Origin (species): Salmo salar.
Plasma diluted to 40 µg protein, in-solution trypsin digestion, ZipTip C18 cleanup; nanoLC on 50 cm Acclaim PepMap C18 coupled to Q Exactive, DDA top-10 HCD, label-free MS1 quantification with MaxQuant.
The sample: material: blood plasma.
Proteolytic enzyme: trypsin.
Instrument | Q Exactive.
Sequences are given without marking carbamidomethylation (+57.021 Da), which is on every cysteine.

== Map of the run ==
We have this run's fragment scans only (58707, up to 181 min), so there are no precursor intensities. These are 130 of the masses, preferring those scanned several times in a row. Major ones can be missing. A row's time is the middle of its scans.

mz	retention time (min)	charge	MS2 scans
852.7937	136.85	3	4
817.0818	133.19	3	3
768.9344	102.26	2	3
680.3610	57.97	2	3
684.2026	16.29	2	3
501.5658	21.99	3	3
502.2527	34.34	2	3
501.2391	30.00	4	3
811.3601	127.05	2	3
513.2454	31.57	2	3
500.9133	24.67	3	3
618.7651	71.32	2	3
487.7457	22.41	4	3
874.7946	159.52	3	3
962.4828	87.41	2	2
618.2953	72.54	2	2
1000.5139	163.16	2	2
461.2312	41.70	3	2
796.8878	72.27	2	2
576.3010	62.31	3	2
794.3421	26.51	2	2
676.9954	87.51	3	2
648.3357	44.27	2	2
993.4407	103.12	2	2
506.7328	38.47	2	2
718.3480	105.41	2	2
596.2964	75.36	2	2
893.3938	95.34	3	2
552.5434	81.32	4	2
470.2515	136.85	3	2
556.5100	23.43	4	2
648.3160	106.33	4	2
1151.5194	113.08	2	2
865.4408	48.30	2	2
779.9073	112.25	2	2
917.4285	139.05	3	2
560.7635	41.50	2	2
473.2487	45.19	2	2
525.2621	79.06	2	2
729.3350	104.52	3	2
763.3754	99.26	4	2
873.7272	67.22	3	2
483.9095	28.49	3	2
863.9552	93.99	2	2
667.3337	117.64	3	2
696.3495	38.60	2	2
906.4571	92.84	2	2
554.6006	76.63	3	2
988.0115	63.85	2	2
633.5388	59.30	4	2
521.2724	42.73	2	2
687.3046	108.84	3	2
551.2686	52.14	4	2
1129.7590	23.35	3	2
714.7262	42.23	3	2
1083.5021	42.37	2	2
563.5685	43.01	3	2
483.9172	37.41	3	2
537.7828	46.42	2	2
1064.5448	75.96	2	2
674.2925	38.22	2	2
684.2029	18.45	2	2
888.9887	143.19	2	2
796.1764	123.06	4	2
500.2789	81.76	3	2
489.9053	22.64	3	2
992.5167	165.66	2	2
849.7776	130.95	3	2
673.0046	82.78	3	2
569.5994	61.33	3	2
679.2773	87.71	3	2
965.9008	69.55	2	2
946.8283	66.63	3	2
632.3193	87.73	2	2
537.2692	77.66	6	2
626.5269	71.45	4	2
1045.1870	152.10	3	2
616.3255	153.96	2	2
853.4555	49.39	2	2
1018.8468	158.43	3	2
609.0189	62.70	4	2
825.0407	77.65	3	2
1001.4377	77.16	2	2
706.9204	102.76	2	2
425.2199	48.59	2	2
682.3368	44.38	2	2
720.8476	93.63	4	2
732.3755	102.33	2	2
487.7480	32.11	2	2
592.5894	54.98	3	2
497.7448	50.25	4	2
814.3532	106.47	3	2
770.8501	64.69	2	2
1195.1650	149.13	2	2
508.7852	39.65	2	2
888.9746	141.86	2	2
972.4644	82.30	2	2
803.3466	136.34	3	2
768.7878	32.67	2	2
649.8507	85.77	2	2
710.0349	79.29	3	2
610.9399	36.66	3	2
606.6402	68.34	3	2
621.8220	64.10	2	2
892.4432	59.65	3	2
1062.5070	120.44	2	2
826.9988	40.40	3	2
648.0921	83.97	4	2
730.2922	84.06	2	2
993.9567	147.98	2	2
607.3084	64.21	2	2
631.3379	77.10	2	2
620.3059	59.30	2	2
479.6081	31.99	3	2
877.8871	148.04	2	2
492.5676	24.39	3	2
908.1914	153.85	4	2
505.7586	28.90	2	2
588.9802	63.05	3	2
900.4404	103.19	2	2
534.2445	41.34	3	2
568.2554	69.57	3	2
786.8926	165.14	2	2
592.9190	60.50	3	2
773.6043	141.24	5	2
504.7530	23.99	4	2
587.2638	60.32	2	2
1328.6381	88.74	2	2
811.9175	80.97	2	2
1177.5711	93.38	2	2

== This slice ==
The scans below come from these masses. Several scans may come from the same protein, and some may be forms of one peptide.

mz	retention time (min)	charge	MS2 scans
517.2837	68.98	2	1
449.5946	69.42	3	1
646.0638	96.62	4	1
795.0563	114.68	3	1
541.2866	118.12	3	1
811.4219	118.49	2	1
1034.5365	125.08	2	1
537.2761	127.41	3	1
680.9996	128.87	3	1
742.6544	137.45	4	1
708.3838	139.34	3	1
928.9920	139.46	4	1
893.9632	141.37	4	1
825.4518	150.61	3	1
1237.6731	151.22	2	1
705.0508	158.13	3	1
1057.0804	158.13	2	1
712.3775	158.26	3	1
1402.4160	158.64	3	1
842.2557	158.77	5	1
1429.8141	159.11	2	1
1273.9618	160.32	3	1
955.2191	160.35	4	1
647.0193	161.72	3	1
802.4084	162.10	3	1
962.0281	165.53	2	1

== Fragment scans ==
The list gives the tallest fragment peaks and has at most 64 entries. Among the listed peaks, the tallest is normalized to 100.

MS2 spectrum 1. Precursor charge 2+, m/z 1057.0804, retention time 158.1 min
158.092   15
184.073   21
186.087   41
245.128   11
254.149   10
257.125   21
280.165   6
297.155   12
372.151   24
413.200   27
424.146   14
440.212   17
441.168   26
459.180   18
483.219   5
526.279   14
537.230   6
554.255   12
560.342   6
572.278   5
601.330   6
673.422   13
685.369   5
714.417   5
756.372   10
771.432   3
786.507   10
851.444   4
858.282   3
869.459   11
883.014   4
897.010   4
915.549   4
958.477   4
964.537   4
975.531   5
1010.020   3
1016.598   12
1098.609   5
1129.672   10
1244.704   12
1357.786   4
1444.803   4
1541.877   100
Labelled peaks:
* 560.342 = y(5)
* 673.422 = y(6)
* 786.507 = y(7)
* 915.549 = y(8)
* 1016.598 = y(9)
* 1129.672 = y(10)
* 1244.704 = y(11)
* 1357.786 = y(12)
* 1444.803 = y(13)
* 1541.877 = y(14)
* 771.432 = y(14) 2+
* 964.537 = y(18) 2+
* 186.087 = b(2)
* 257.125 = b(3)
* 372.151 = b(4)
* 459.180 = b(5)
* 572.278 = b(6)
* 714.417 = y(13)-NH3 2+
* 441.168 = b(5)-H2O
* 554.255 = b(6)-H2O
* 158.092 = a(2)
* 413.200 = int DSIP
Top candidate: NAADSIPSIDITELLNSVLK
Probability correct: 0.90
Not ruled out: -
Protein: Apolipoprotein B-100 (apoba, A0A1S3SQ44)

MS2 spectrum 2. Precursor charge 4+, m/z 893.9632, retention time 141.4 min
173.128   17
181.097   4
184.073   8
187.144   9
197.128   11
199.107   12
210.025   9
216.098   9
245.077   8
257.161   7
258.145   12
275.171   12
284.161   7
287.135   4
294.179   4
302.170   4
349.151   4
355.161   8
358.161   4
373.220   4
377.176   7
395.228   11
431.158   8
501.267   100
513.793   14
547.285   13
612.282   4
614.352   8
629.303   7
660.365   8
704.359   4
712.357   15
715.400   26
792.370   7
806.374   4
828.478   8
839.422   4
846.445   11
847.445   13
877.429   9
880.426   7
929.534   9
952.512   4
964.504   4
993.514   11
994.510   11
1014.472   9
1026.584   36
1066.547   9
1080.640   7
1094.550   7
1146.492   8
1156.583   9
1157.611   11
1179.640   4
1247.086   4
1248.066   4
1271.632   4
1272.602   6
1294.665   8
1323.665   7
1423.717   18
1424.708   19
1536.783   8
Labelled peaks:
* 275.171 = y(2)
* 501.267 = y(4)
* 614.352 = y(5)
* 715.400 = y(6)
* 828.478 = y(7)
* 929.534 = y(8)
* 1026.584 = y(9)
* 513.793 = y(9) 2+
* 1157.611 = y(10)
* 302.170 = b(3)
* 839.422 = b(8)
* 952.512 = b(9)
* 1066.547 = b(10)
* 1179.640 = b(11)
* 1294.665 = b(12)
* 1423.717 = b(13)
* 712.357 = b(13) 2+
* 1536.783 = b(14)
* 1272.602 = b(23) 2+
* 257.161 = y(2)-H2O
* 258.145 = y(2)-NH3
* 284.161 = b(3)-H2O
* 173.128 = a(2)
* 181.097 = int PT-H2O
* 199.107 = int PT
* 216.098 = int SQ
* 245.077 = int DE
* 287.135 = int ASQ
* 349.151 = int SNF
* 355.161 = int PEQ
* 358.161 = int LDE
* 1424.708 = b(13) M+1
Top candidate: SITIGEHTINLDEIASQISNFEMPTITIPEQK selected as M+3
Probability correct: 0.95
Not ruled out: -
Protein: Apolipoprotein B-100 (apoba, A0A1S3SQ44)

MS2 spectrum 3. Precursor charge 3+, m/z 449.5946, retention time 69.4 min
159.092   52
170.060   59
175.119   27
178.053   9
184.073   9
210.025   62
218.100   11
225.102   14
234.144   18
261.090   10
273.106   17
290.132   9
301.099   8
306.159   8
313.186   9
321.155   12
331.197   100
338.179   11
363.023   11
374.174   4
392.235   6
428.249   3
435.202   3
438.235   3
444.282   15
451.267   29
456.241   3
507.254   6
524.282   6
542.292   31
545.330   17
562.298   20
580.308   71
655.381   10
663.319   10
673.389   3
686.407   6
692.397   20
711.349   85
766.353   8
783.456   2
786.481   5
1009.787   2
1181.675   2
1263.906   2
Labelled peaks:
* 234.144 = y(2)
* 331.197 = y(3)
* 444.282 = y(4)
* 545.330 = y(5)
* 692.397 = y(6)
* 542.292 = b(5)
* 655.381 = b(6)
* 313.186 = y(3)-H2O
* 524.282 = b(5)-H2O
* 428.249 = int KEGL
Top candidate: NKEGLIFTLPSK
Probability correct: 0.99
Not ruled out: -
Protein: Apolipoprotein B-100 (apoba, A0A1S3SQ44)

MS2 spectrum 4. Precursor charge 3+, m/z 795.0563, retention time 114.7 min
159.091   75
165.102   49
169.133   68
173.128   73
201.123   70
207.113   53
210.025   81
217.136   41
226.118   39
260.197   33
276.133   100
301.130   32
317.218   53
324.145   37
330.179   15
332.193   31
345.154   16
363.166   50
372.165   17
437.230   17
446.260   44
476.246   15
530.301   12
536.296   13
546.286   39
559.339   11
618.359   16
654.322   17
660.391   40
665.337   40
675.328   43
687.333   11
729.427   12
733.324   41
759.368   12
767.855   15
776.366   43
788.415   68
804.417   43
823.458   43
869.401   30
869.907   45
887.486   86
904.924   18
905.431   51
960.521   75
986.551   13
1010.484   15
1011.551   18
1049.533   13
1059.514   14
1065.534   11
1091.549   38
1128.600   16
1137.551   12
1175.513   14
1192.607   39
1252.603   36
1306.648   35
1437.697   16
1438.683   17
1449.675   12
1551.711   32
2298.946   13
Labelled peaks:
* 260.197 = y(2)
* 317.218 = y(3)
* 446.260 = y(4)
* 559.339 = y(5)
* 660.391 = y(6)
* 823.458 = y(7)
* 960.521 = y(8)
* 1091.549 = y(9)
* 546.286 = y(9) 2+
* 1192.607 = y(10)
* 1306.648 = y(11)
* 1437.697 = y(12)
* 1551.711 = y(13)
* 776.366 = y(13) 2+
* 869.401 = y(14) 2+
* 904.924 = y(15) 2+
* 201.123 = b(2)
* 476.246 = b(4)
* 767.855 = y(13)-NH3 2+
* 330.179 = b(3)-H2O
* 1059.514 = b(9)-H2O
* 173.128 = a(2)
* 345.154 = int SFQ-H2O
* 363.166 = int SFQ
* 372.165 = int AWN
* 159.091 = imm(W)
* 869.907 = y(14) 2+ M+1
Top candidate: LSFQVAWNMNTMHYTIEGLK
Probability correct: 0.99
Not ruled out: -
Protein: Apolipoprotein B-100 (apoba, A0A1S3SQ44)

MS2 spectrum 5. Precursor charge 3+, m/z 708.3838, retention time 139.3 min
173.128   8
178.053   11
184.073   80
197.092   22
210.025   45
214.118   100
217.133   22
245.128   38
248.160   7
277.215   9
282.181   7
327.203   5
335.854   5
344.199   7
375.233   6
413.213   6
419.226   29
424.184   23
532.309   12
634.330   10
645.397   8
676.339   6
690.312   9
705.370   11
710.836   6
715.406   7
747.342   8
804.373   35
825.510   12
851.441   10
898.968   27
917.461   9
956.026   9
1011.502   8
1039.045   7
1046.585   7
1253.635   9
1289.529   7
Labelled peaks:
* 248.160 = y(2)
* 419.226 = y(4)
* 532.309 = y(5)
* 645.397 = y(6)
* 1011.502 = y(9)
* 1253.635 = y(11)
* 898.968 = y(16) 2+
* 214.118 = b(2)
* 327.203 = b(3)
* 344.199 = y(3)-H2O
* 197.092 = b(2)-NH3
Top candidate: VNLPFVSLELSQELLGNTK + a sodium ion in place of a proton (+21.982 Da) (site open)
Probability correct: 0.40
Not ruled out: something unlisted (0.60)
Protein: Apolipoprotein B-100 (apoba, A0A1S3SQ44), if the peptide is right

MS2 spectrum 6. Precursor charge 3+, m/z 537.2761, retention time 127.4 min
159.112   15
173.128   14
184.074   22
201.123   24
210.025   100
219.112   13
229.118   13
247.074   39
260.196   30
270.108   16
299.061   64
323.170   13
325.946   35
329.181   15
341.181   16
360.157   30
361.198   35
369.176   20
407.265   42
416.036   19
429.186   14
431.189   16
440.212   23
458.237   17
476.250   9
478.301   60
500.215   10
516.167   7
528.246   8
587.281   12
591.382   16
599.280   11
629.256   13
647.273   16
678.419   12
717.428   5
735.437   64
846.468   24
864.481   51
Labelled peaks:
* 260.196 = y(2)
* 407.265 = y(3)
* 478.301 = y(4)
* 591.382 = y(5)
* 678.419 = y(6)
* 735.437 = y(7)
* 864.481 = y(8)
* 247.074 = b(2)
* 360.157 = b(3)
* 431.189 = b(4)
* 647.273 = b(6)
* 717.428 = y(7)-H2O
* 846.468 = y(8)-H2O
* 629.256 = b(6)-H2O
* 173.128 = int SL-CO
* 201.123 = int SL
* 219.112 = int AF
* 229.118 = int DI
* 329.181 = int GSLA
Top candidate: MDIAESVEGSLAFLK
Probability correct: 0.99
Not ruled out: -
Protein: Apolipoprotein B-100 (apoba, A0A1S3SQ44)

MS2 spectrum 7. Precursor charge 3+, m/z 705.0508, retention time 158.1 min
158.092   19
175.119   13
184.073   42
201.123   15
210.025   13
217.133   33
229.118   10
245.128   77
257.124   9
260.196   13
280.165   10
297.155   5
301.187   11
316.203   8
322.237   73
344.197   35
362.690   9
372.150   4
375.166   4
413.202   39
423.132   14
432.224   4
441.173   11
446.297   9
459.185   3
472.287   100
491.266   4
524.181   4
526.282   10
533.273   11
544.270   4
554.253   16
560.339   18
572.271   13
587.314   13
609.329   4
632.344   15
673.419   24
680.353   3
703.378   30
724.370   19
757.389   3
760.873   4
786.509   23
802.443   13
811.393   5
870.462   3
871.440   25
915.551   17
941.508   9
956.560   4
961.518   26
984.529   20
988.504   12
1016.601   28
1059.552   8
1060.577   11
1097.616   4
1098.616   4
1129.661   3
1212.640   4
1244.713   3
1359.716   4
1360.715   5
The same neutral mass as scan 1, in a different charge state and at about the same time. Shared peaks include that scan's b(5), b(6), y(5), y(6), y(7), y(8), y(9) and y(11).
Labelled peaks:
* 260.196 = y(2)
* 446.297 = y(4)
* 560.339 = y(5)
* 673.419 = y(6)
* 786.509 = y(7)
* 915.551 = y(8)
* 1016.601 = y(9)
* 1244.713 = y(11)
* 257.124 = b(3)
* 372.150 = b(4)
* 459.185 = b(5)
* 572.271 = b(6)
* 441.173 = b(5)-H2O
* 554.253 = b(6)-H2O
* 158.092 = a(2)
* 544.270 = a(6)
* 413.202 = int DSIP
Top candidate: NAADSIPSIDITELLNSVLK
Probability correct: 0.99
Not ruled out: -
Protein: Apolipoprotein B-100 (apoba, A0A1S3SQ44)

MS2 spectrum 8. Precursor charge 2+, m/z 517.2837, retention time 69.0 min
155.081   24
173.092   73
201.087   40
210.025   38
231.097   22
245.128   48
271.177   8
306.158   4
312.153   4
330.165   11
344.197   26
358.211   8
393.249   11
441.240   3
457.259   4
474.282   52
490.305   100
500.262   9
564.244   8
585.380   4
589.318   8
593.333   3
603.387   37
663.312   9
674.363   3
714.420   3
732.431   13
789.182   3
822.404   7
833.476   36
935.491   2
Labelled peaks:
* 393.249 = y(3)
* 490.305 = y(4)
* 603.387 = y(5)
* 732.431 = y(6)
* 833.476 = y(7)
* 201.087 = b(2)
* 714.420 = y(6)-H2O
* 173.092 = a(2)
* 231.097 = int ET
* 245.128 = int PF
* 344.197 = int PFV
* 358.211 = int LPF
Top candidate: AETELPFVK
Probability correct: 0.99
Not ruled out: -
Protein: Apolipoprotein B-100 (apoba, A0A1S3SQ44)

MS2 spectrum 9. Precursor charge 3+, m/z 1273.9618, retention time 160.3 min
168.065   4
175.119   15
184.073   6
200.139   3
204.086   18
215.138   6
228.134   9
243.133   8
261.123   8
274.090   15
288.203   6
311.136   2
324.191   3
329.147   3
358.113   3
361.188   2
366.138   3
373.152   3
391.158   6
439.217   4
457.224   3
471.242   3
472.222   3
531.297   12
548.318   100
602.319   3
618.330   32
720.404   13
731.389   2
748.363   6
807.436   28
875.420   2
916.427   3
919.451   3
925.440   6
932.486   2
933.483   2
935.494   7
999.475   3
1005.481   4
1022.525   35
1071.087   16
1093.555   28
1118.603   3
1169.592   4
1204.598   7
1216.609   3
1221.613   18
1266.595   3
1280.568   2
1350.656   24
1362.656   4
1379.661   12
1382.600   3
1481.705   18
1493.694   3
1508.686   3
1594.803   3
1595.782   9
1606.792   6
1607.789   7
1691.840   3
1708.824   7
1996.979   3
Labelled peaks:
* 175.119 = y(1)
* 288.203 = y(2)
* 548.318 = y(4)
* 720.404 = y(6)
* 807.436 = y(7)
* 935.494 = y(8)
* 1022.525 = y(9)
* 1093.555 = y(10)
* 1221.613 = y(11)
* 1350.656 = y(12)
* 1481.705 = y(13)
* 1594.803 = y(14)
* 1708.824 = y(15)
* 243.133 = b(2)
* 457.224 = b(4)
* 1216.609 = b(10)
* 1379.661 = b(11)
* 1493.694 = b(13)
* 1606.792 = b(14)
* 925.440 = b(16) 2+
* 531.297 = y(4)-NH3
* 1204.598 = y(11)-NH3
* 324.191 = b(3)-H2O
* 439.217 = b(4)-H2O
* 916.427 = b(16)-H2O 2+
* 215.138 = a(2)
* 200.139 = int LN-CO
* 228.134 = int LN
* 261.123 = int PY
* 311.136 = int EQA-H2O
* 329.147 = int EQA
* 373.152 = int NEF-H2O
* 391.158 = int NEF
* 1607.789 = b(14) M+1
Top candidate: ELVDIFQSHFYGGLNEFINLMEQASQSTAPYIR selected as M+2
Probability correct: 0.98
Not ruled out: -
Protein: Apolipoprotein B-100 (apoba, A0A1S3SQ44)

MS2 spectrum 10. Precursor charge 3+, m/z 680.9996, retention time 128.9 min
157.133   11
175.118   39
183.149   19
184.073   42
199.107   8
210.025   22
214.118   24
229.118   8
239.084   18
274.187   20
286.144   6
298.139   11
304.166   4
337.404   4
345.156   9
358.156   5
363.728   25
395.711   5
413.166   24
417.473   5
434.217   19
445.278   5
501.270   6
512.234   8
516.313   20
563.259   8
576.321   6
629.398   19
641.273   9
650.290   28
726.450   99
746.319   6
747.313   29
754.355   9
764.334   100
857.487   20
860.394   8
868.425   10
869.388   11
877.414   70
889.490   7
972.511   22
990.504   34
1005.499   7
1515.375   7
Labelled peaks:
* 175.118 = y(1)
* 434.217 = y(3)
* 563.259 = y(4)
* 650.290 = y(5)
* 764.334 = y(6)
* 877.414 = y(7)
* 990.504 = y(8)
* 746.319 = y(6)-H2O
* 747.313 = y(6)-NH3
* 860.394 = y(7)-NH3
* 229.118 = int DL
* 304.166 = int FGV
Top candidate: FDLQNEFGVILNSEMQR selected as M+1
Probability correct: 0.85
Not ruled out: something unlisted (0.15)
Protein: Apolipoprotein B-100 (apoba, A0A1S3SQ44)

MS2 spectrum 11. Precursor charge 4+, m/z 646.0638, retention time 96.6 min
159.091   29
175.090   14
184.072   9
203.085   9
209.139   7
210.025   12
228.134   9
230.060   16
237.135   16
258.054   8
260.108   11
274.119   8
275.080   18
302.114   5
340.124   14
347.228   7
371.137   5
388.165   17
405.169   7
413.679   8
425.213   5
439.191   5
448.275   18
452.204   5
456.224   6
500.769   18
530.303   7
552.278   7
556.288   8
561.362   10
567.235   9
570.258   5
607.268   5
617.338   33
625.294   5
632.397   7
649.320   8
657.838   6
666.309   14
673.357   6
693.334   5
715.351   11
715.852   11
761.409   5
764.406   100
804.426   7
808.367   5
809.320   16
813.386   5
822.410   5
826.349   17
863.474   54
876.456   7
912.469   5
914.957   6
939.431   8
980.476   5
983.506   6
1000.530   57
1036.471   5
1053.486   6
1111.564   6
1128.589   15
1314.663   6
Labelled peaks:
* 530.303 = y(4)
* 617.338 = y(5)
* 764.406 = y(6)
* 863.474 = y(7)
* 1000.530 = y(8)
* 500.769 = y(8) 2+
* 1128.589 = y(9)
* 1314.663 = y(10)
* 657.838 = y(10) 2+
* 715.351 = y(11) 2+
* 275.080 = b(2)
* 388.165 = b(3)
* 826.349 = b(7)
* 413.679 = b(7) 2+
* 939.431 = b(8)
* 1053.486 = b(9)
* 983.506 = y(8)-NH3
* 1111.564 = y(9)-NH3
* 556.288 = y(9)-NH3 2+
* 649.320 = y(10)-NH3 2+
* 813.386 = y(13)-NH3 2+
* 258.054 = b(2)-NH3
* 371.137 = b(3)-NH3
* 607.268 = b(5)-NH3
* 809.320 = b(7)-NH3
* 405.169 = b(7)-NH3 2+
* 209.139 = int VH-CO
* 228.134 = int NL
* 237.135 = int VH
* 274.119 = int DW-CO
* 302.114 = int DW
* 340.124 = int HSD
* 439.191 = int VHSD
* 452.204 = int WQH
* 159.091 = imm(W)
* 715.852 = y(11) 2+ M+1
Top candidate: CNLVHSDINVDWQHVFSQNLR
Probability correct: 0.99
Not ruled out: -
Protein: Apolipoprotein B-100 (apoba, A0A1S3SQ44)

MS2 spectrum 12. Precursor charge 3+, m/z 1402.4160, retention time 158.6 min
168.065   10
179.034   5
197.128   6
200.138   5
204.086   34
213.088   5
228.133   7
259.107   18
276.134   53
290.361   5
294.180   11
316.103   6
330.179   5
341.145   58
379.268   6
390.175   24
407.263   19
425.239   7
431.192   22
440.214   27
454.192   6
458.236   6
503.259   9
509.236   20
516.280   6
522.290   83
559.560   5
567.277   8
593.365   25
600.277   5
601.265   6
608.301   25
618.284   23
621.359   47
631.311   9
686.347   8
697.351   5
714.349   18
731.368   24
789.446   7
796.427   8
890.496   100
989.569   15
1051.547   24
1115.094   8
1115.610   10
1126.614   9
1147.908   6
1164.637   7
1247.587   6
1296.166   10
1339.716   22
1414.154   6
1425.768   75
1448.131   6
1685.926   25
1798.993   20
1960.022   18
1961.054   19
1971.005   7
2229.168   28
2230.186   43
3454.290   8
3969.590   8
Labelled peaks:
* 890.496 = y(8)
* 989.569 = y(9)
* 1126.614 = y(10)
* 1685.926 = y(15)
* 1798.993 = y(16)
* 2229.168 = y(20)
* 1115.094 = y(20) 2+
* 1164.637 = y(21) 2+
* 276.134 = b(2)
* 390.175 = b(3)
* 503.259 = b(4)
* 618.284 = b(5)
* 731.368 = b(6)
* 259.107 = b(2)-NH3
* 600.277 = b(5)-H2O
* 601.265 = b(5)-NH3
* 714.349 = b(6)-NH3
* 1960.022 = b(18)-NH3
* 294.180 = int VPP
* 341.145 = int PDQ
* 407.263 = int PPVI
* 425.239 = int PVID
* 431.192 = int PAFD
* 440.214 = int PDQV
* 516.280 = int PAFSI
* 522.290 = int PPVID
* 621.359 = int PPVIDV
* 2230.186 = y(20) M+1
Top candidate: FQNIDLPDQVSVPPVIDVPAFDLPFTTLHVPAFSIDLK
Probability correct: 0.90
Not ruled out: -
Protein: Apolipoprotein B-100 (apoba, A0A1S3SQ44)

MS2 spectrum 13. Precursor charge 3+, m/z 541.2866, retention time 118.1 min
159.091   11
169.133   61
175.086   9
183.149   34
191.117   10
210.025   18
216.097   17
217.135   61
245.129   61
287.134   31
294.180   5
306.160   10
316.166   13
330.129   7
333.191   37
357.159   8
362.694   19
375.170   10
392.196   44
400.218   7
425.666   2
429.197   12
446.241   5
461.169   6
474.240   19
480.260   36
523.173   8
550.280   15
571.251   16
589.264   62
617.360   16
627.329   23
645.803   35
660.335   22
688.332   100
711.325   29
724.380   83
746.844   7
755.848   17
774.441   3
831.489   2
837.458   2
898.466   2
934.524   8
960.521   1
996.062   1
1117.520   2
Labelled peaks:
* 333.191 = y(2)
* 480.260 = y(3)
* 627.329 = y(4)
* 724.380 = y(5)
* 362.694 = y(5) 2+
* 837.458 = y(6)
* 934.524 = y(7)
* 375.170 = b(3)
* 474.240 = b(4)
* 589.264 = b(5)
* 688.332 = b(6)
* 898.466 = b(8)
* 316.166 = y(2)-NH3
* 357.159 = b(3)-H2O
* 571.251 = b(5)-H2O
* 446.241 = a(4)
* 660.335 = a(6)
* 217.135 = int PF-CO
* 245.129 = int PF
* 330.129 = int DVD
* 392.196 = int PFF
* 429.197 = int DVDV
* 461.169 = int MDVD
* 159.091 = imm(W)
Top candidate: KMDVDVPLPFFWK
Probability correct: 0.99
Not ruled out: -
Protein: Apolipoprotein B-100 (apoba, A0A1S3SQ44)

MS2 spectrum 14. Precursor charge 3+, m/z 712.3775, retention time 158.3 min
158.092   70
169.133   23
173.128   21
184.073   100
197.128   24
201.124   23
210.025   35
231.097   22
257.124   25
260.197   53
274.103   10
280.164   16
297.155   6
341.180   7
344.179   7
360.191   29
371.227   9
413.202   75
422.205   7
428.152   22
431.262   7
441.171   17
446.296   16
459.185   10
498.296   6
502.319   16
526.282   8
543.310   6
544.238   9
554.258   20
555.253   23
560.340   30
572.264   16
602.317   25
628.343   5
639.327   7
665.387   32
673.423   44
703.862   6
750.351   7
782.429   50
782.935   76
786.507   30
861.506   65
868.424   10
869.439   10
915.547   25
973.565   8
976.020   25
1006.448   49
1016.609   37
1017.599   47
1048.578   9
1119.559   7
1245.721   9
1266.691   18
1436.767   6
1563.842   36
Compared with scan 1, the neutral mass is about 21.96 Da heavier. Shared peaks include that scan's b(3), b(5), b(6), y(5), y(6), y(7), y(8) and y(9). Moved by the same mass, divided by the ion's charge: that scan's y(11) to 1266.691, y(14) to 1563.842, y(14) 2+ to 782.429.
Labelled peaks:
* 260.197 = y(2)
* 446.296 = y(4)
* 560.340 = y(5)
* 673.423 = y(6)
* 786.507 = y(7)
* 915.547 = y(8)
* 1016.609 = y(9)
* 1266.691 = y(11)
* 1563.842 = y(14)
* 782.429 = y(14) 2+
* 257.124 = b(3)
* 459.185 = b(5)
* 572.264 = b(6)
* 869.439 = b(9)
* 1006.448 = b(10)
* 543.310 = y(5)-NH3
* 441.171 = b(5)-H2O
* 554.258 = b(6)-H2O
* 158.092 = a(2)
* 274.103 = int ADS
* 344.179 = int ITE
* 413.202 = int DSIP
* 782.935 = y(14) 2+ M+1
Top candidate: NAADSIPSIDITELLNSVLK + a sodium ion in place of a proton (+21.982 Da) (site open)
Probability correct: 0.90
Not ruled out: -
Protein: Apolipoprotein B-100 (apoba, A0A1S3SQ44)

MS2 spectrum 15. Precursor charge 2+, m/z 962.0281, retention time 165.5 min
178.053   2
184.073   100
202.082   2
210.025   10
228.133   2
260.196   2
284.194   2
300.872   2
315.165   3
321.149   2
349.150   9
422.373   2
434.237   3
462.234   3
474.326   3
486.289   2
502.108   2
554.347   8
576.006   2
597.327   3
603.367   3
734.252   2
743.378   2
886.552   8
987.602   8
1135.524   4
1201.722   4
Labelled peaks:
* 260.196 = y(2)
* 474.326 = y(4)
* 603.367 = y(5)
* 886.552 = y(8)
* 987.602 = y(9)
* 1201.722 = y(11)
* 349.150 = b(3)
* 462.234 = b(4)
* 321.149 = a(3)
* 434.237 = a(4)
* 284.194 = int GII
* 315.165 = int SNL
Top candidate: FSNLMETITGIIETLIK
Probability correct: 0.99
Not ruled out: -
Protein: Apolipoprotein B-100 (apoba, A0A1S3SQ44)

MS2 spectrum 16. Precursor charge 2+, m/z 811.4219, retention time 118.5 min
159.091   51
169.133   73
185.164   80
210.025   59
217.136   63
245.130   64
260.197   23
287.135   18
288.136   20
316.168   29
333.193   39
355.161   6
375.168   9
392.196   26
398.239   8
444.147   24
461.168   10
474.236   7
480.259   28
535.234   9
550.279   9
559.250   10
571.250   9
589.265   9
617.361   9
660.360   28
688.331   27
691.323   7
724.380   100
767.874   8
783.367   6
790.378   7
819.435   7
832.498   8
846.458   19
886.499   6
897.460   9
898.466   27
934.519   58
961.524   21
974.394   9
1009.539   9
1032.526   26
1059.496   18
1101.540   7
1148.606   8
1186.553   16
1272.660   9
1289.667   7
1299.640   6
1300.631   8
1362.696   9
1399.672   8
The same neutral mass as scan 13, at another charge and at about the same time. Recurring here: that scan's b(4), b(5), b(6), b(8), y(2), y(3), y(5) and y(7).
Labelled peaks:
* 333.193 = y(2)
* 480.259 = y(3)
* 724.380 = y(5)
* 934.519 = y(7)
* 1148.606 = y(9)
* 1362.696 = y(11)
* 375.168 = b(3)
* 474.236 = b(4)
* 589.265 = b(5)
* 688.331 = b(6)
* 898.466 = b(8)
* 1289.667 = b(11)
* 316.168 = y(2)-NH3
* 571.250 = b(5)-H2O
* 392.196 = int PFF
* 461.168 = int MDVD
* 159.091 = imm(W)
Top candidate: KMDVDVPLPFFWK
Probability correct: 0.90
Not ruled out: -
Protein: Apolipoprotein B-100 (apoba, A0A1S3SQ44)

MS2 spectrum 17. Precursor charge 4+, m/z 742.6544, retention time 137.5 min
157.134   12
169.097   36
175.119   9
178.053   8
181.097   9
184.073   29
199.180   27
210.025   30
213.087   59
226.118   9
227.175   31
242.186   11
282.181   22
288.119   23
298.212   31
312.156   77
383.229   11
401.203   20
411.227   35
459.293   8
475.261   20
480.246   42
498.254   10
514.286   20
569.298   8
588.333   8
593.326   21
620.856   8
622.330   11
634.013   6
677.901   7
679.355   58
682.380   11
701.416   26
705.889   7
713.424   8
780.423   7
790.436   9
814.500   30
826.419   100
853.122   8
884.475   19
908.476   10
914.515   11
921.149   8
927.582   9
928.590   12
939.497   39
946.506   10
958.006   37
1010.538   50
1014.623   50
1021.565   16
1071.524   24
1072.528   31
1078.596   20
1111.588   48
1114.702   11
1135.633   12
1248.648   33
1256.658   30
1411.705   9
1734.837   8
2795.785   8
Labelled peaks:
* 175.119 = y(1)
* 475.261 = y(4)
* 622.330 = y(5)
* 679.355 = y(6)
* 826.419 = y(7)
* 939.497 = y(8)
* 1010.538 = y(9)
* 1111.588 = y(10)
* 1248.648 = y(11)
* 1411.705 = y(12)
* 1021.565 = y(17) 2+
* 908.476 = b(9)-H2O
* 705.889 = b(13)-H2O 2+
* 282.181 = int PAI
* 288.119 = int TDA
* 298.212 = int ALL
* 383.229 = int PAIT
* 401.203 = int AITD
* 498.254 = int PAITD
Top candidate: MPAITDALLKFINKYHTAIFGFSVNR
Probability correct: 0.90
Not ruled out: -
Protein: Apolipoprotein B-100 (apoba, A0A1S3SQ44)

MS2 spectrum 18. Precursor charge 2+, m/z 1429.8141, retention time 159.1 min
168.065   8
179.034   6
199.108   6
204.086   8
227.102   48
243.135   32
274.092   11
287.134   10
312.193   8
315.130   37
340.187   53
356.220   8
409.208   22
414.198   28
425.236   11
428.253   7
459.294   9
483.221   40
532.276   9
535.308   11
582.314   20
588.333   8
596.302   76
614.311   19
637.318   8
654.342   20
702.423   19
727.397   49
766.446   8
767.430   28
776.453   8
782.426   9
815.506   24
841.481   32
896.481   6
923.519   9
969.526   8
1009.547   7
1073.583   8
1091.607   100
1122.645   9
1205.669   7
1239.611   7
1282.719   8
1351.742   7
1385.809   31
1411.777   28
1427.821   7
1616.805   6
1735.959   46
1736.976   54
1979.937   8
Labelled peaks:
* 535.308 = y(5)
* 776.453 = y(8)
* 923.519 = y(9)
* 1091.607 = y(11)
* 1351.742 = y(13)
* 1735.959 = y(17)
* 243.135 = b(2)
* 356.220 = b(3)
* 582.314 = b(5)
* 782.426 = b(7)
* 1009.547 = b(9)
* 1122.645 = b(10)
* 1073.583 = y(11)-H2O
* 312.193 = int LPT
* 340.187 = int EIP
* 428.253 = int ISLN
* 532.276 = int PTSVF
* 654.342 = int PEISLN
* 1736.976 = y(17) M+1
Top candidate: IEIPEISLNLPTSVFIPAFGALSTTVK selected as M+1
Probability correct: 0.90
Not ruled out: -
Protein: Apolipoprotein B-100 (apoba, A0A1S3SQ44)

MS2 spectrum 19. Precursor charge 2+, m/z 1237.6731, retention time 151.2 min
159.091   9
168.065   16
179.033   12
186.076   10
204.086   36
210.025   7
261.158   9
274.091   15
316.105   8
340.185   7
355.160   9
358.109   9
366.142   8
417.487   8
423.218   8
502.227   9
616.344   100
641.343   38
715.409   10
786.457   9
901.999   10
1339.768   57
Labelled peaks:
* 616.344 = y(5)
* 715.409 = y(6)
* 786.457 = y(7)
* 1339.768 = y(12)
* 261.158 = b(2)
* 340.185 = int IPE
* 159.091 = imm(W)
Top candidate: LFENGVTFNIPELTLAVPSWVK
Probability correct: 0.60
Not ruled out: something unlisted (0.40)
Protein: Apolipoprotein B-100 (apoba, A0A1S3SQ44), if the peptide is right

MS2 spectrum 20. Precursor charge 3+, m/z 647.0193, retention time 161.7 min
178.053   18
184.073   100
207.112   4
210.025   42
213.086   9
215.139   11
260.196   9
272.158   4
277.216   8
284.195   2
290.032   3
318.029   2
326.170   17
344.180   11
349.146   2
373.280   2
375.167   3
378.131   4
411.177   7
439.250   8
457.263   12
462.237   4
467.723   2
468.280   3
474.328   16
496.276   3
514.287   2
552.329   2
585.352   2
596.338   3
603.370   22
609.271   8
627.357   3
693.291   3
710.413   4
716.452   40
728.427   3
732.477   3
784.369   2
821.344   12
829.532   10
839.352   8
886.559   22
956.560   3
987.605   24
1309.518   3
Relative to scan 15, the neutral mass is about 15.99 Da heavier. The peaks in common include that scan's b(3), b(4), y(2), y(4), y(5), y(8) and y(9).
Labelled peaks:
* 260.196 = y(2)
* 373.280 = y(3)
* 474.328 = y(4)
* 603.370 = y(5)
* 716.452 = y(6)
* 829.532 = y(7)
* 886.559 = y(8)
* 987.605 = y(9)
* 349.146 = b(3)
* 462.237 = b(4)
* 609.271 = b(5)
* 839.352 = b(7)
* 821.344 = b(7)-H2O
* 207.112 = a(2)
* 272.158 = int ITG
* 284.195 = int GII
* 326.170 = int ETI-H2O
* 344.180 = int ETI
* 375.167 = int NLM[+15.9949]
* 378.131 = int M[+15.9949]ET
* 457.263 = int IIET
Top candidate: FSNLM[+15.9949]ETITGIIETLIK
Probability correct: 0.99
Not ruled out: -
Protein: Apolipoprotein B-100 (apoba, A0A1S3SQ44)

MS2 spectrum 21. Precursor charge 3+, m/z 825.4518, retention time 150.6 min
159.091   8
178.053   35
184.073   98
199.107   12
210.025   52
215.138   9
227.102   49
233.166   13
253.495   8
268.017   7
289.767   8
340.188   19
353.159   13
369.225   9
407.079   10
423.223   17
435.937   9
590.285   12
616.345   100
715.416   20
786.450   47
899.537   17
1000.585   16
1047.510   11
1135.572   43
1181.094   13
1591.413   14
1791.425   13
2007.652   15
Labelled peaks:
* 616.345 = y(5)
* 715.416 = y(6)
* 786.450 = y(7)
* 899.537 = y(8)
* 1000.585 = y(9)
* 1135.572 = b(10)
* 233.166 = a(2)
* 340.188 = int IPE
* 159.091 = imm(W)
Top candidate: LFENGVTFNIPELTLAVPSWVK
Probability correct: 0.90
Not ruled out: -
Protein: Apolipoprotein B-100 (apoba, A0A1S3SQ44)

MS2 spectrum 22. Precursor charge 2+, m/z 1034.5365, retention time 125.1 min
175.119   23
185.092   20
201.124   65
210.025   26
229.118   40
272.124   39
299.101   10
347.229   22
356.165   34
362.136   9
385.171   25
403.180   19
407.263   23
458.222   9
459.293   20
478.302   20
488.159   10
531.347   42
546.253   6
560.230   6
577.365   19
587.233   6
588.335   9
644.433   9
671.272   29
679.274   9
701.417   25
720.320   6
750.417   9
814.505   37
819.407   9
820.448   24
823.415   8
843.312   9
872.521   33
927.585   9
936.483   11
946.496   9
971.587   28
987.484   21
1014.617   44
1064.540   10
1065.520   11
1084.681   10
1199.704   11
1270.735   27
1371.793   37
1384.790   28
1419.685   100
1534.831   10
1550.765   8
Labelled peaks:
* 347.229 = y(3)
* 531.347 = y(5)
* 644.433 = y(6)
* 872.521 = y(8)
* 971.587 = y(9)
* 1084.681 = y(10)
* 1199.704 = y(11)
* 1270.735 = y(12)
* 1371.793 = y(13)
* 1534.831 = y(14)
* 403.180 = b(4)
* 385.171 = b(4)-H2O
* 679.274 = b(6)-H2O
* 362.136 = int TEM
Top candidate: ATTEMYTADLVNNIALSLK
Probability correct: 0.99
Not ruled out: -
Protein: Apolipoprotein B-100 (apoba, A0A1S3SQ44)

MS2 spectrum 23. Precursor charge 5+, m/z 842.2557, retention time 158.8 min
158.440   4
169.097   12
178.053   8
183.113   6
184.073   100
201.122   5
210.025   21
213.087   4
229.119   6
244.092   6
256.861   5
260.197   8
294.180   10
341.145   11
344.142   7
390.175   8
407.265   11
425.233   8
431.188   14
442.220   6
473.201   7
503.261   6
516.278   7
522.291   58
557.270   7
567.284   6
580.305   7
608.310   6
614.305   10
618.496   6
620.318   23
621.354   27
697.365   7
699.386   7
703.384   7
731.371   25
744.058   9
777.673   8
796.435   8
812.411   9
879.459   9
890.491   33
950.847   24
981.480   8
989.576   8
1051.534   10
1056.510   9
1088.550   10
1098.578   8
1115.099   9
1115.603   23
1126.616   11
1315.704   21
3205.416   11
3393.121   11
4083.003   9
Labelled peaks:
* 260.197 = y(2)
* 890.491 = y(8)
* 989.576 = y(9)
* 1126.616 = y(10)
* 1115.099 = y(20) 2+
* 390.175 = b(3)
* 503.261 = b(4)
* 731.371 = b(6)
* 1115.603 = y(20) 2+ M+1
Top candidate: FQNIDLPDQVSVPPVIDVPAFDLPFTTLHVPAFSIDLK selected as M+2
Probability correct: 0.60
Not ruled out: something unlisted (0.40)
Protein: Apolipoprotein B-100 (apoba, A0A1S3SQ44), if the peptide is right

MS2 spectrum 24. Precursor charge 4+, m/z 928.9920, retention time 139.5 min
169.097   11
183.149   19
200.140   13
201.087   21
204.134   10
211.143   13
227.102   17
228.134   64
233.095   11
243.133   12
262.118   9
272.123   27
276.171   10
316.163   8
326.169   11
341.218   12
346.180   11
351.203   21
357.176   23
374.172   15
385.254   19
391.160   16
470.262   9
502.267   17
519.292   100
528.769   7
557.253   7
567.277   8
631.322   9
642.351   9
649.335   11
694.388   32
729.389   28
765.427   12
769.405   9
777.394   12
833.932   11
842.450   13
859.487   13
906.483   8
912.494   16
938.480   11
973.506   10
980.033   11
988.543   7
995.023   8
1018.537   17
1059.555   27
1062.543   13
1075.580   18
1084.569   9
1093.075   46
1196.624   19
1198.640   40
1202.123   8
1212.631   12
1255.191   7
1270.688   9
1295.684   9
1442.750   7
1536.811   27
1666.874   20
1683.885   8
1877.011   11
Labelled peaks:
* 204.134 = y(2)
* 351.203 = y(3)
* 519.292 = y(5)
* 988.543 = y(9)
* 1075.580 = y(10)
* 1212.631 = y(11)
* 1536.811 = y(14)
* 1683.885 = y(15)
* 842.450 = y(15) 2+
* 906.483 = y(16) 2+
* 980.033 = y(17) 2+
* 1093.075 = y(19) 2+
* 228.134 = b(2)
* 341.218 = b(3)
* 470.262 = b(4)
* 973.506 = b(8)
* 502.267 = y(5)-NH3
* 1666.874 = y(15)-NH3
* 833.932 = y(15)-NH3 2+
* 1084.569 = y(19)-NH3 2+
* 567.277 = b(5)-NH3
* 200.140 = a(2)
* 169.097 = int PA
* 183.149 = int LP-CO
* 211.143 = int LP
* 227.102 = int PE
* 233.095 = int TM
* 243.133 = int LE
* 262.118 = int NF
* 276.171 = int FK
* 316.163 = int PAF
* 346.180 = int ITM
* 357.176 = int NLE
* 374.172 = int PEF
* 391.160 = int ENF
* 649.335 = int PEFKF
Top candidate: LNLENFEITMLPIPEFKFPQVHSEVQIPAFGK
Probability correct: 0.99
Not ruled out: -
Protein: Apolipoprotein B-100 (apoba, A0A1S3SQ44)

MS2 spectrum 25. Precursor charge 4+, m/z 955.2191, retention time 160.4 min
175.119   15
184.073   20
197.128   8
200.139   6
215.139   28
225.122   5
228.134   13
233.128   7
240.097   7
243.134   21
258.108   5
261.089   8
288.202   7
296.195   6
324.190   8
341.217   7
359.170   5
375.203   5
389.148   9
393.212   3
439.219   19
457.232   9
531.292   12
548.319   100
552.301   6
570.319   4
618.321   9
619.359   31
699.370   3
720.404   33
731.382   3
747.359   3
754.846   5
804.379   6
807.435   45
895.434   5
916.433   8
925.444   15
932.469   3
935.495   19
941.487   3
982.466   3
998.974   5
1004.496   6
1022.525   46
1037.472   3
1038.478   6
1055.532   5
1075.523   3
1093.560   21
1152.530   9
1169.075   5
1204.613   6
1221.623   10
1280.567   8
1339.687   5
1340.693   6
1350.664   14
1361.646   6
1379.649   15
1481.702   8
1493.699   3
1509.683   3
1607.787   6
Labelled peaks:
* 175.119 = y(1)
* 288.202 = y(2)
* 548.319 = y(4)
* 619.359 = y(5)
* 720.404 = y(6)
* 807.435 = y(7)
* 935.495 = y(8)
* 1022.525 = y(9)
* 1093.560 = y(10)
* 1221.623 = y(11)
* 1350.664 = y(12)
* 1481.702 = y(13)
* 243.134 = b(2)
* 457.232 = b(4)
* 570.319 = b(5)
* 932.469 = b(8)
* 1379.649 = b(11)
* 1493.699 = b(13)
* 747.359 = b(13) 2+
* 925.444 = b(16) 2+
* 998.974 = b(17) 2+
* 1169.075 = b(20) 2+
* 531.292 = y(4)-NH3
* 225.122 = b(2)-H2O
* 324.190 = b(3)-H2O
* 439.219 = b(4)-H2O
* 552.301 = b(5)-H2O
* 699.370 = b(6)-H2O
* 1361.646 = b(11)-H2O
* 916.433 = b(16)-H2O 2+
* 215.139 = a(2)
* 200.139 = int LN-CO
* 228.134 = int LN
* 240.097 = int EQ-H2O
* 258.108 = int EQ
* 261.089 = int ME
* 341.217 = int INL
* 375.203 = int FIN
* 389.148 = int MEQ
Top candidate: ELVDIFQSHFYGGLNEFINLMEQASQSTAPYIR
Probability correct: 0.99
Not ruled out: -
Protein: Apolipoprotein B-100 (apoba, A0A1S3SQ44)

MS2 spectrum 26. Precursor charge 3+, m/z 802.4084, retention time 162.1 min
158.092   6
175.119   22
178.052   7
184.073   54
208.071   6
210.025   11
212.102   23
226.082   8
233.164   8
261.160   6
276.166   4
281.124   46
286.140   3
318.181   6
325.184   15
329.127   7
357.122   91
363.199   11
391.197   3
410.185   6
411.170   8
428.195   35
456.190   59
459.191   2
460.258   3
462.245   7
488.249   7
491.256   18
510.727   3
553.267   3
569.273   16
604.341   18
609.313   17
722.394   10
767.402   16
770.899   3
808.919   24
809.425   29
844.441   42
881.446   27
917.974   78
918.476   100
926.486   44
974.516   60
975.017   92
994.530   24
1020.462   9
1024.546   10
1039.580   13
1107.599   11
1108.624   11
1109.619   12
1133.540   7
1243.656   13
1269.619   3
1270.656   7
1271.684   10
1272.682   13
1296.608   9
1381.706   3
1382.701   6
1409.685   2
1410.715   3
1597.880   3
Labelled peaks:
* 175.119 = y(1)
* 462.245 = y(3)
* 609.313 = y(4)
* 722.394 = y(5)
* 926.486 = y(7)
* 1039.580 = y(8)
* 1243.656 = y(10)
* 286.140 = b(3)
* 158.092 = y(1)-NH3
Top candidate: DGITTSMASPSIGFLGFLFTWR selected as M+1
Probability correct: 0.90
Not ruled out: -
Protein: Apolipoprotein B-100 (apoba, A0A1S3SQ44)

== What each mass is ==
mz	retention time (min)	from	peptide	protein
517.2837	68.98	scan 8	AETELPFVK	apoba
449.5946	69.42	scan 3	NKEGLIFTLPSK	apoba
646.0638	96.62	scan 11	CNLVHSDINVDWQHVFSQNLR	apoba
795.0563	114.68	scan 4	LSFQVAWNMNTMHYTIEGLK	apoba
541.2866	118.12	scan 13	KMDVDVPLPFFWK	apoba
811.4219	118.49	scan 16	KMDVDVPLPFFWK	apoba
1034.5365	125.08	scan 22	ATTEMYTADLVNNIALSLK	apoba
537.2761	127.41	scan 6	MDIAESVEGSLAFLK	apoba
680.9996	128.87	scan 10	FDLQNEFGVILNSEMQR selected as M+1	apoba
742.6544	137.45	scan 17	MPAITDALLKFINKYHTAIFGFSVNR	apoba
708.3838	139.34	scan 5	VNLPFVSLELSQELLGNTK with a sodium ion in place of a proton (+21.982 Da); the site is not settled (only a guess)	apoba, if the peptide is right
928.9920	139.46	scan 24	LNLENFEITMLPIPEFKFPQVHSEVQIPAFGK	apoba
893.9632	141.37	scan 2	SITIGEHTINLDEIASQISNFEMPTITIPEQK selected as M+3	apoba
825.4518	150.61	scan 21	LFENGVTFNIPELTLAVPSWVK	apoba
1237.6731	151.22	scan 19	LFENGVTFNIPELTLAVPSWVK (uncertain)	apoba, if the peptide is right
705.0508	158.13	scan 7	NAADSIPSIDITELLNSVLK	apoba
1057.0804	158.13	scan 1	NAADSIPSIDITELLNSVLK	apoba
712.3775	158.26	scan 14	NAADSIPSIDITELLNSVLK plus a sodium ion in place of a proton (+21.982 Da), site not determined	apoba
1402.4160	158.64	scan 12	FQNIDLPDQVSVPPVIDVPAFDLPFTTLHVPAFSIDLK	apoba
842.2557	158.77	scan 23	FQNIDLPDQVSVPPVIDVPAFDLPFTTLHVPAFSIDLK selected as M+2 (uncertain)	apoba, if the peptide is right
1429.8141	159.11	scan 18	IEIPEISLNLPTSVFIPAFGALSTTVK selected as M+1	apoba
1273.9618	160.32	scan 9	ELVDIFQSHFYGGLNEFINLMEQASQSTAPYIR selected as M+2	apoba
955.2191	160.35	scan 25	ELVDIFQSHFYGGLNEFINLMEQASQSTAPYIR	apoba
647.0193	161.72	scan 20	FSNLM[+15.9949]ETITGIIETLIK	apoba
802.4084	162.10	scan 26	DGITTSMASPSIGFLGFLFTWR selected as M+1	apoba
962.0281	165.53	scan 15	FSNLMETITGIIETLIK	apoba

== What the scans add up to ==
- Scans 1, 2, 3, 4, 6, 7, 8, 9, 10, 11, 12, 13, 14, 15, 16, 17, 18, 20, 21, 22, 24, 25 and 26: 18 peptides of Apolipoprotein B-100 (apoba, A0A1S3SQ44). These scans cover residues 2652-2683, 2792-2810, 2922-2930, 3000-3016, 3599-3613, 3653-3686, 3699-3736, 3797-3855, 3914-3934, 3971-3992, 4028-4047, 4050-4075, 4112-4131, 4171-4187, 4309-4341 and 4346-4358 of its 4369 residues. Scans 5, 19 and 23 may belong here too.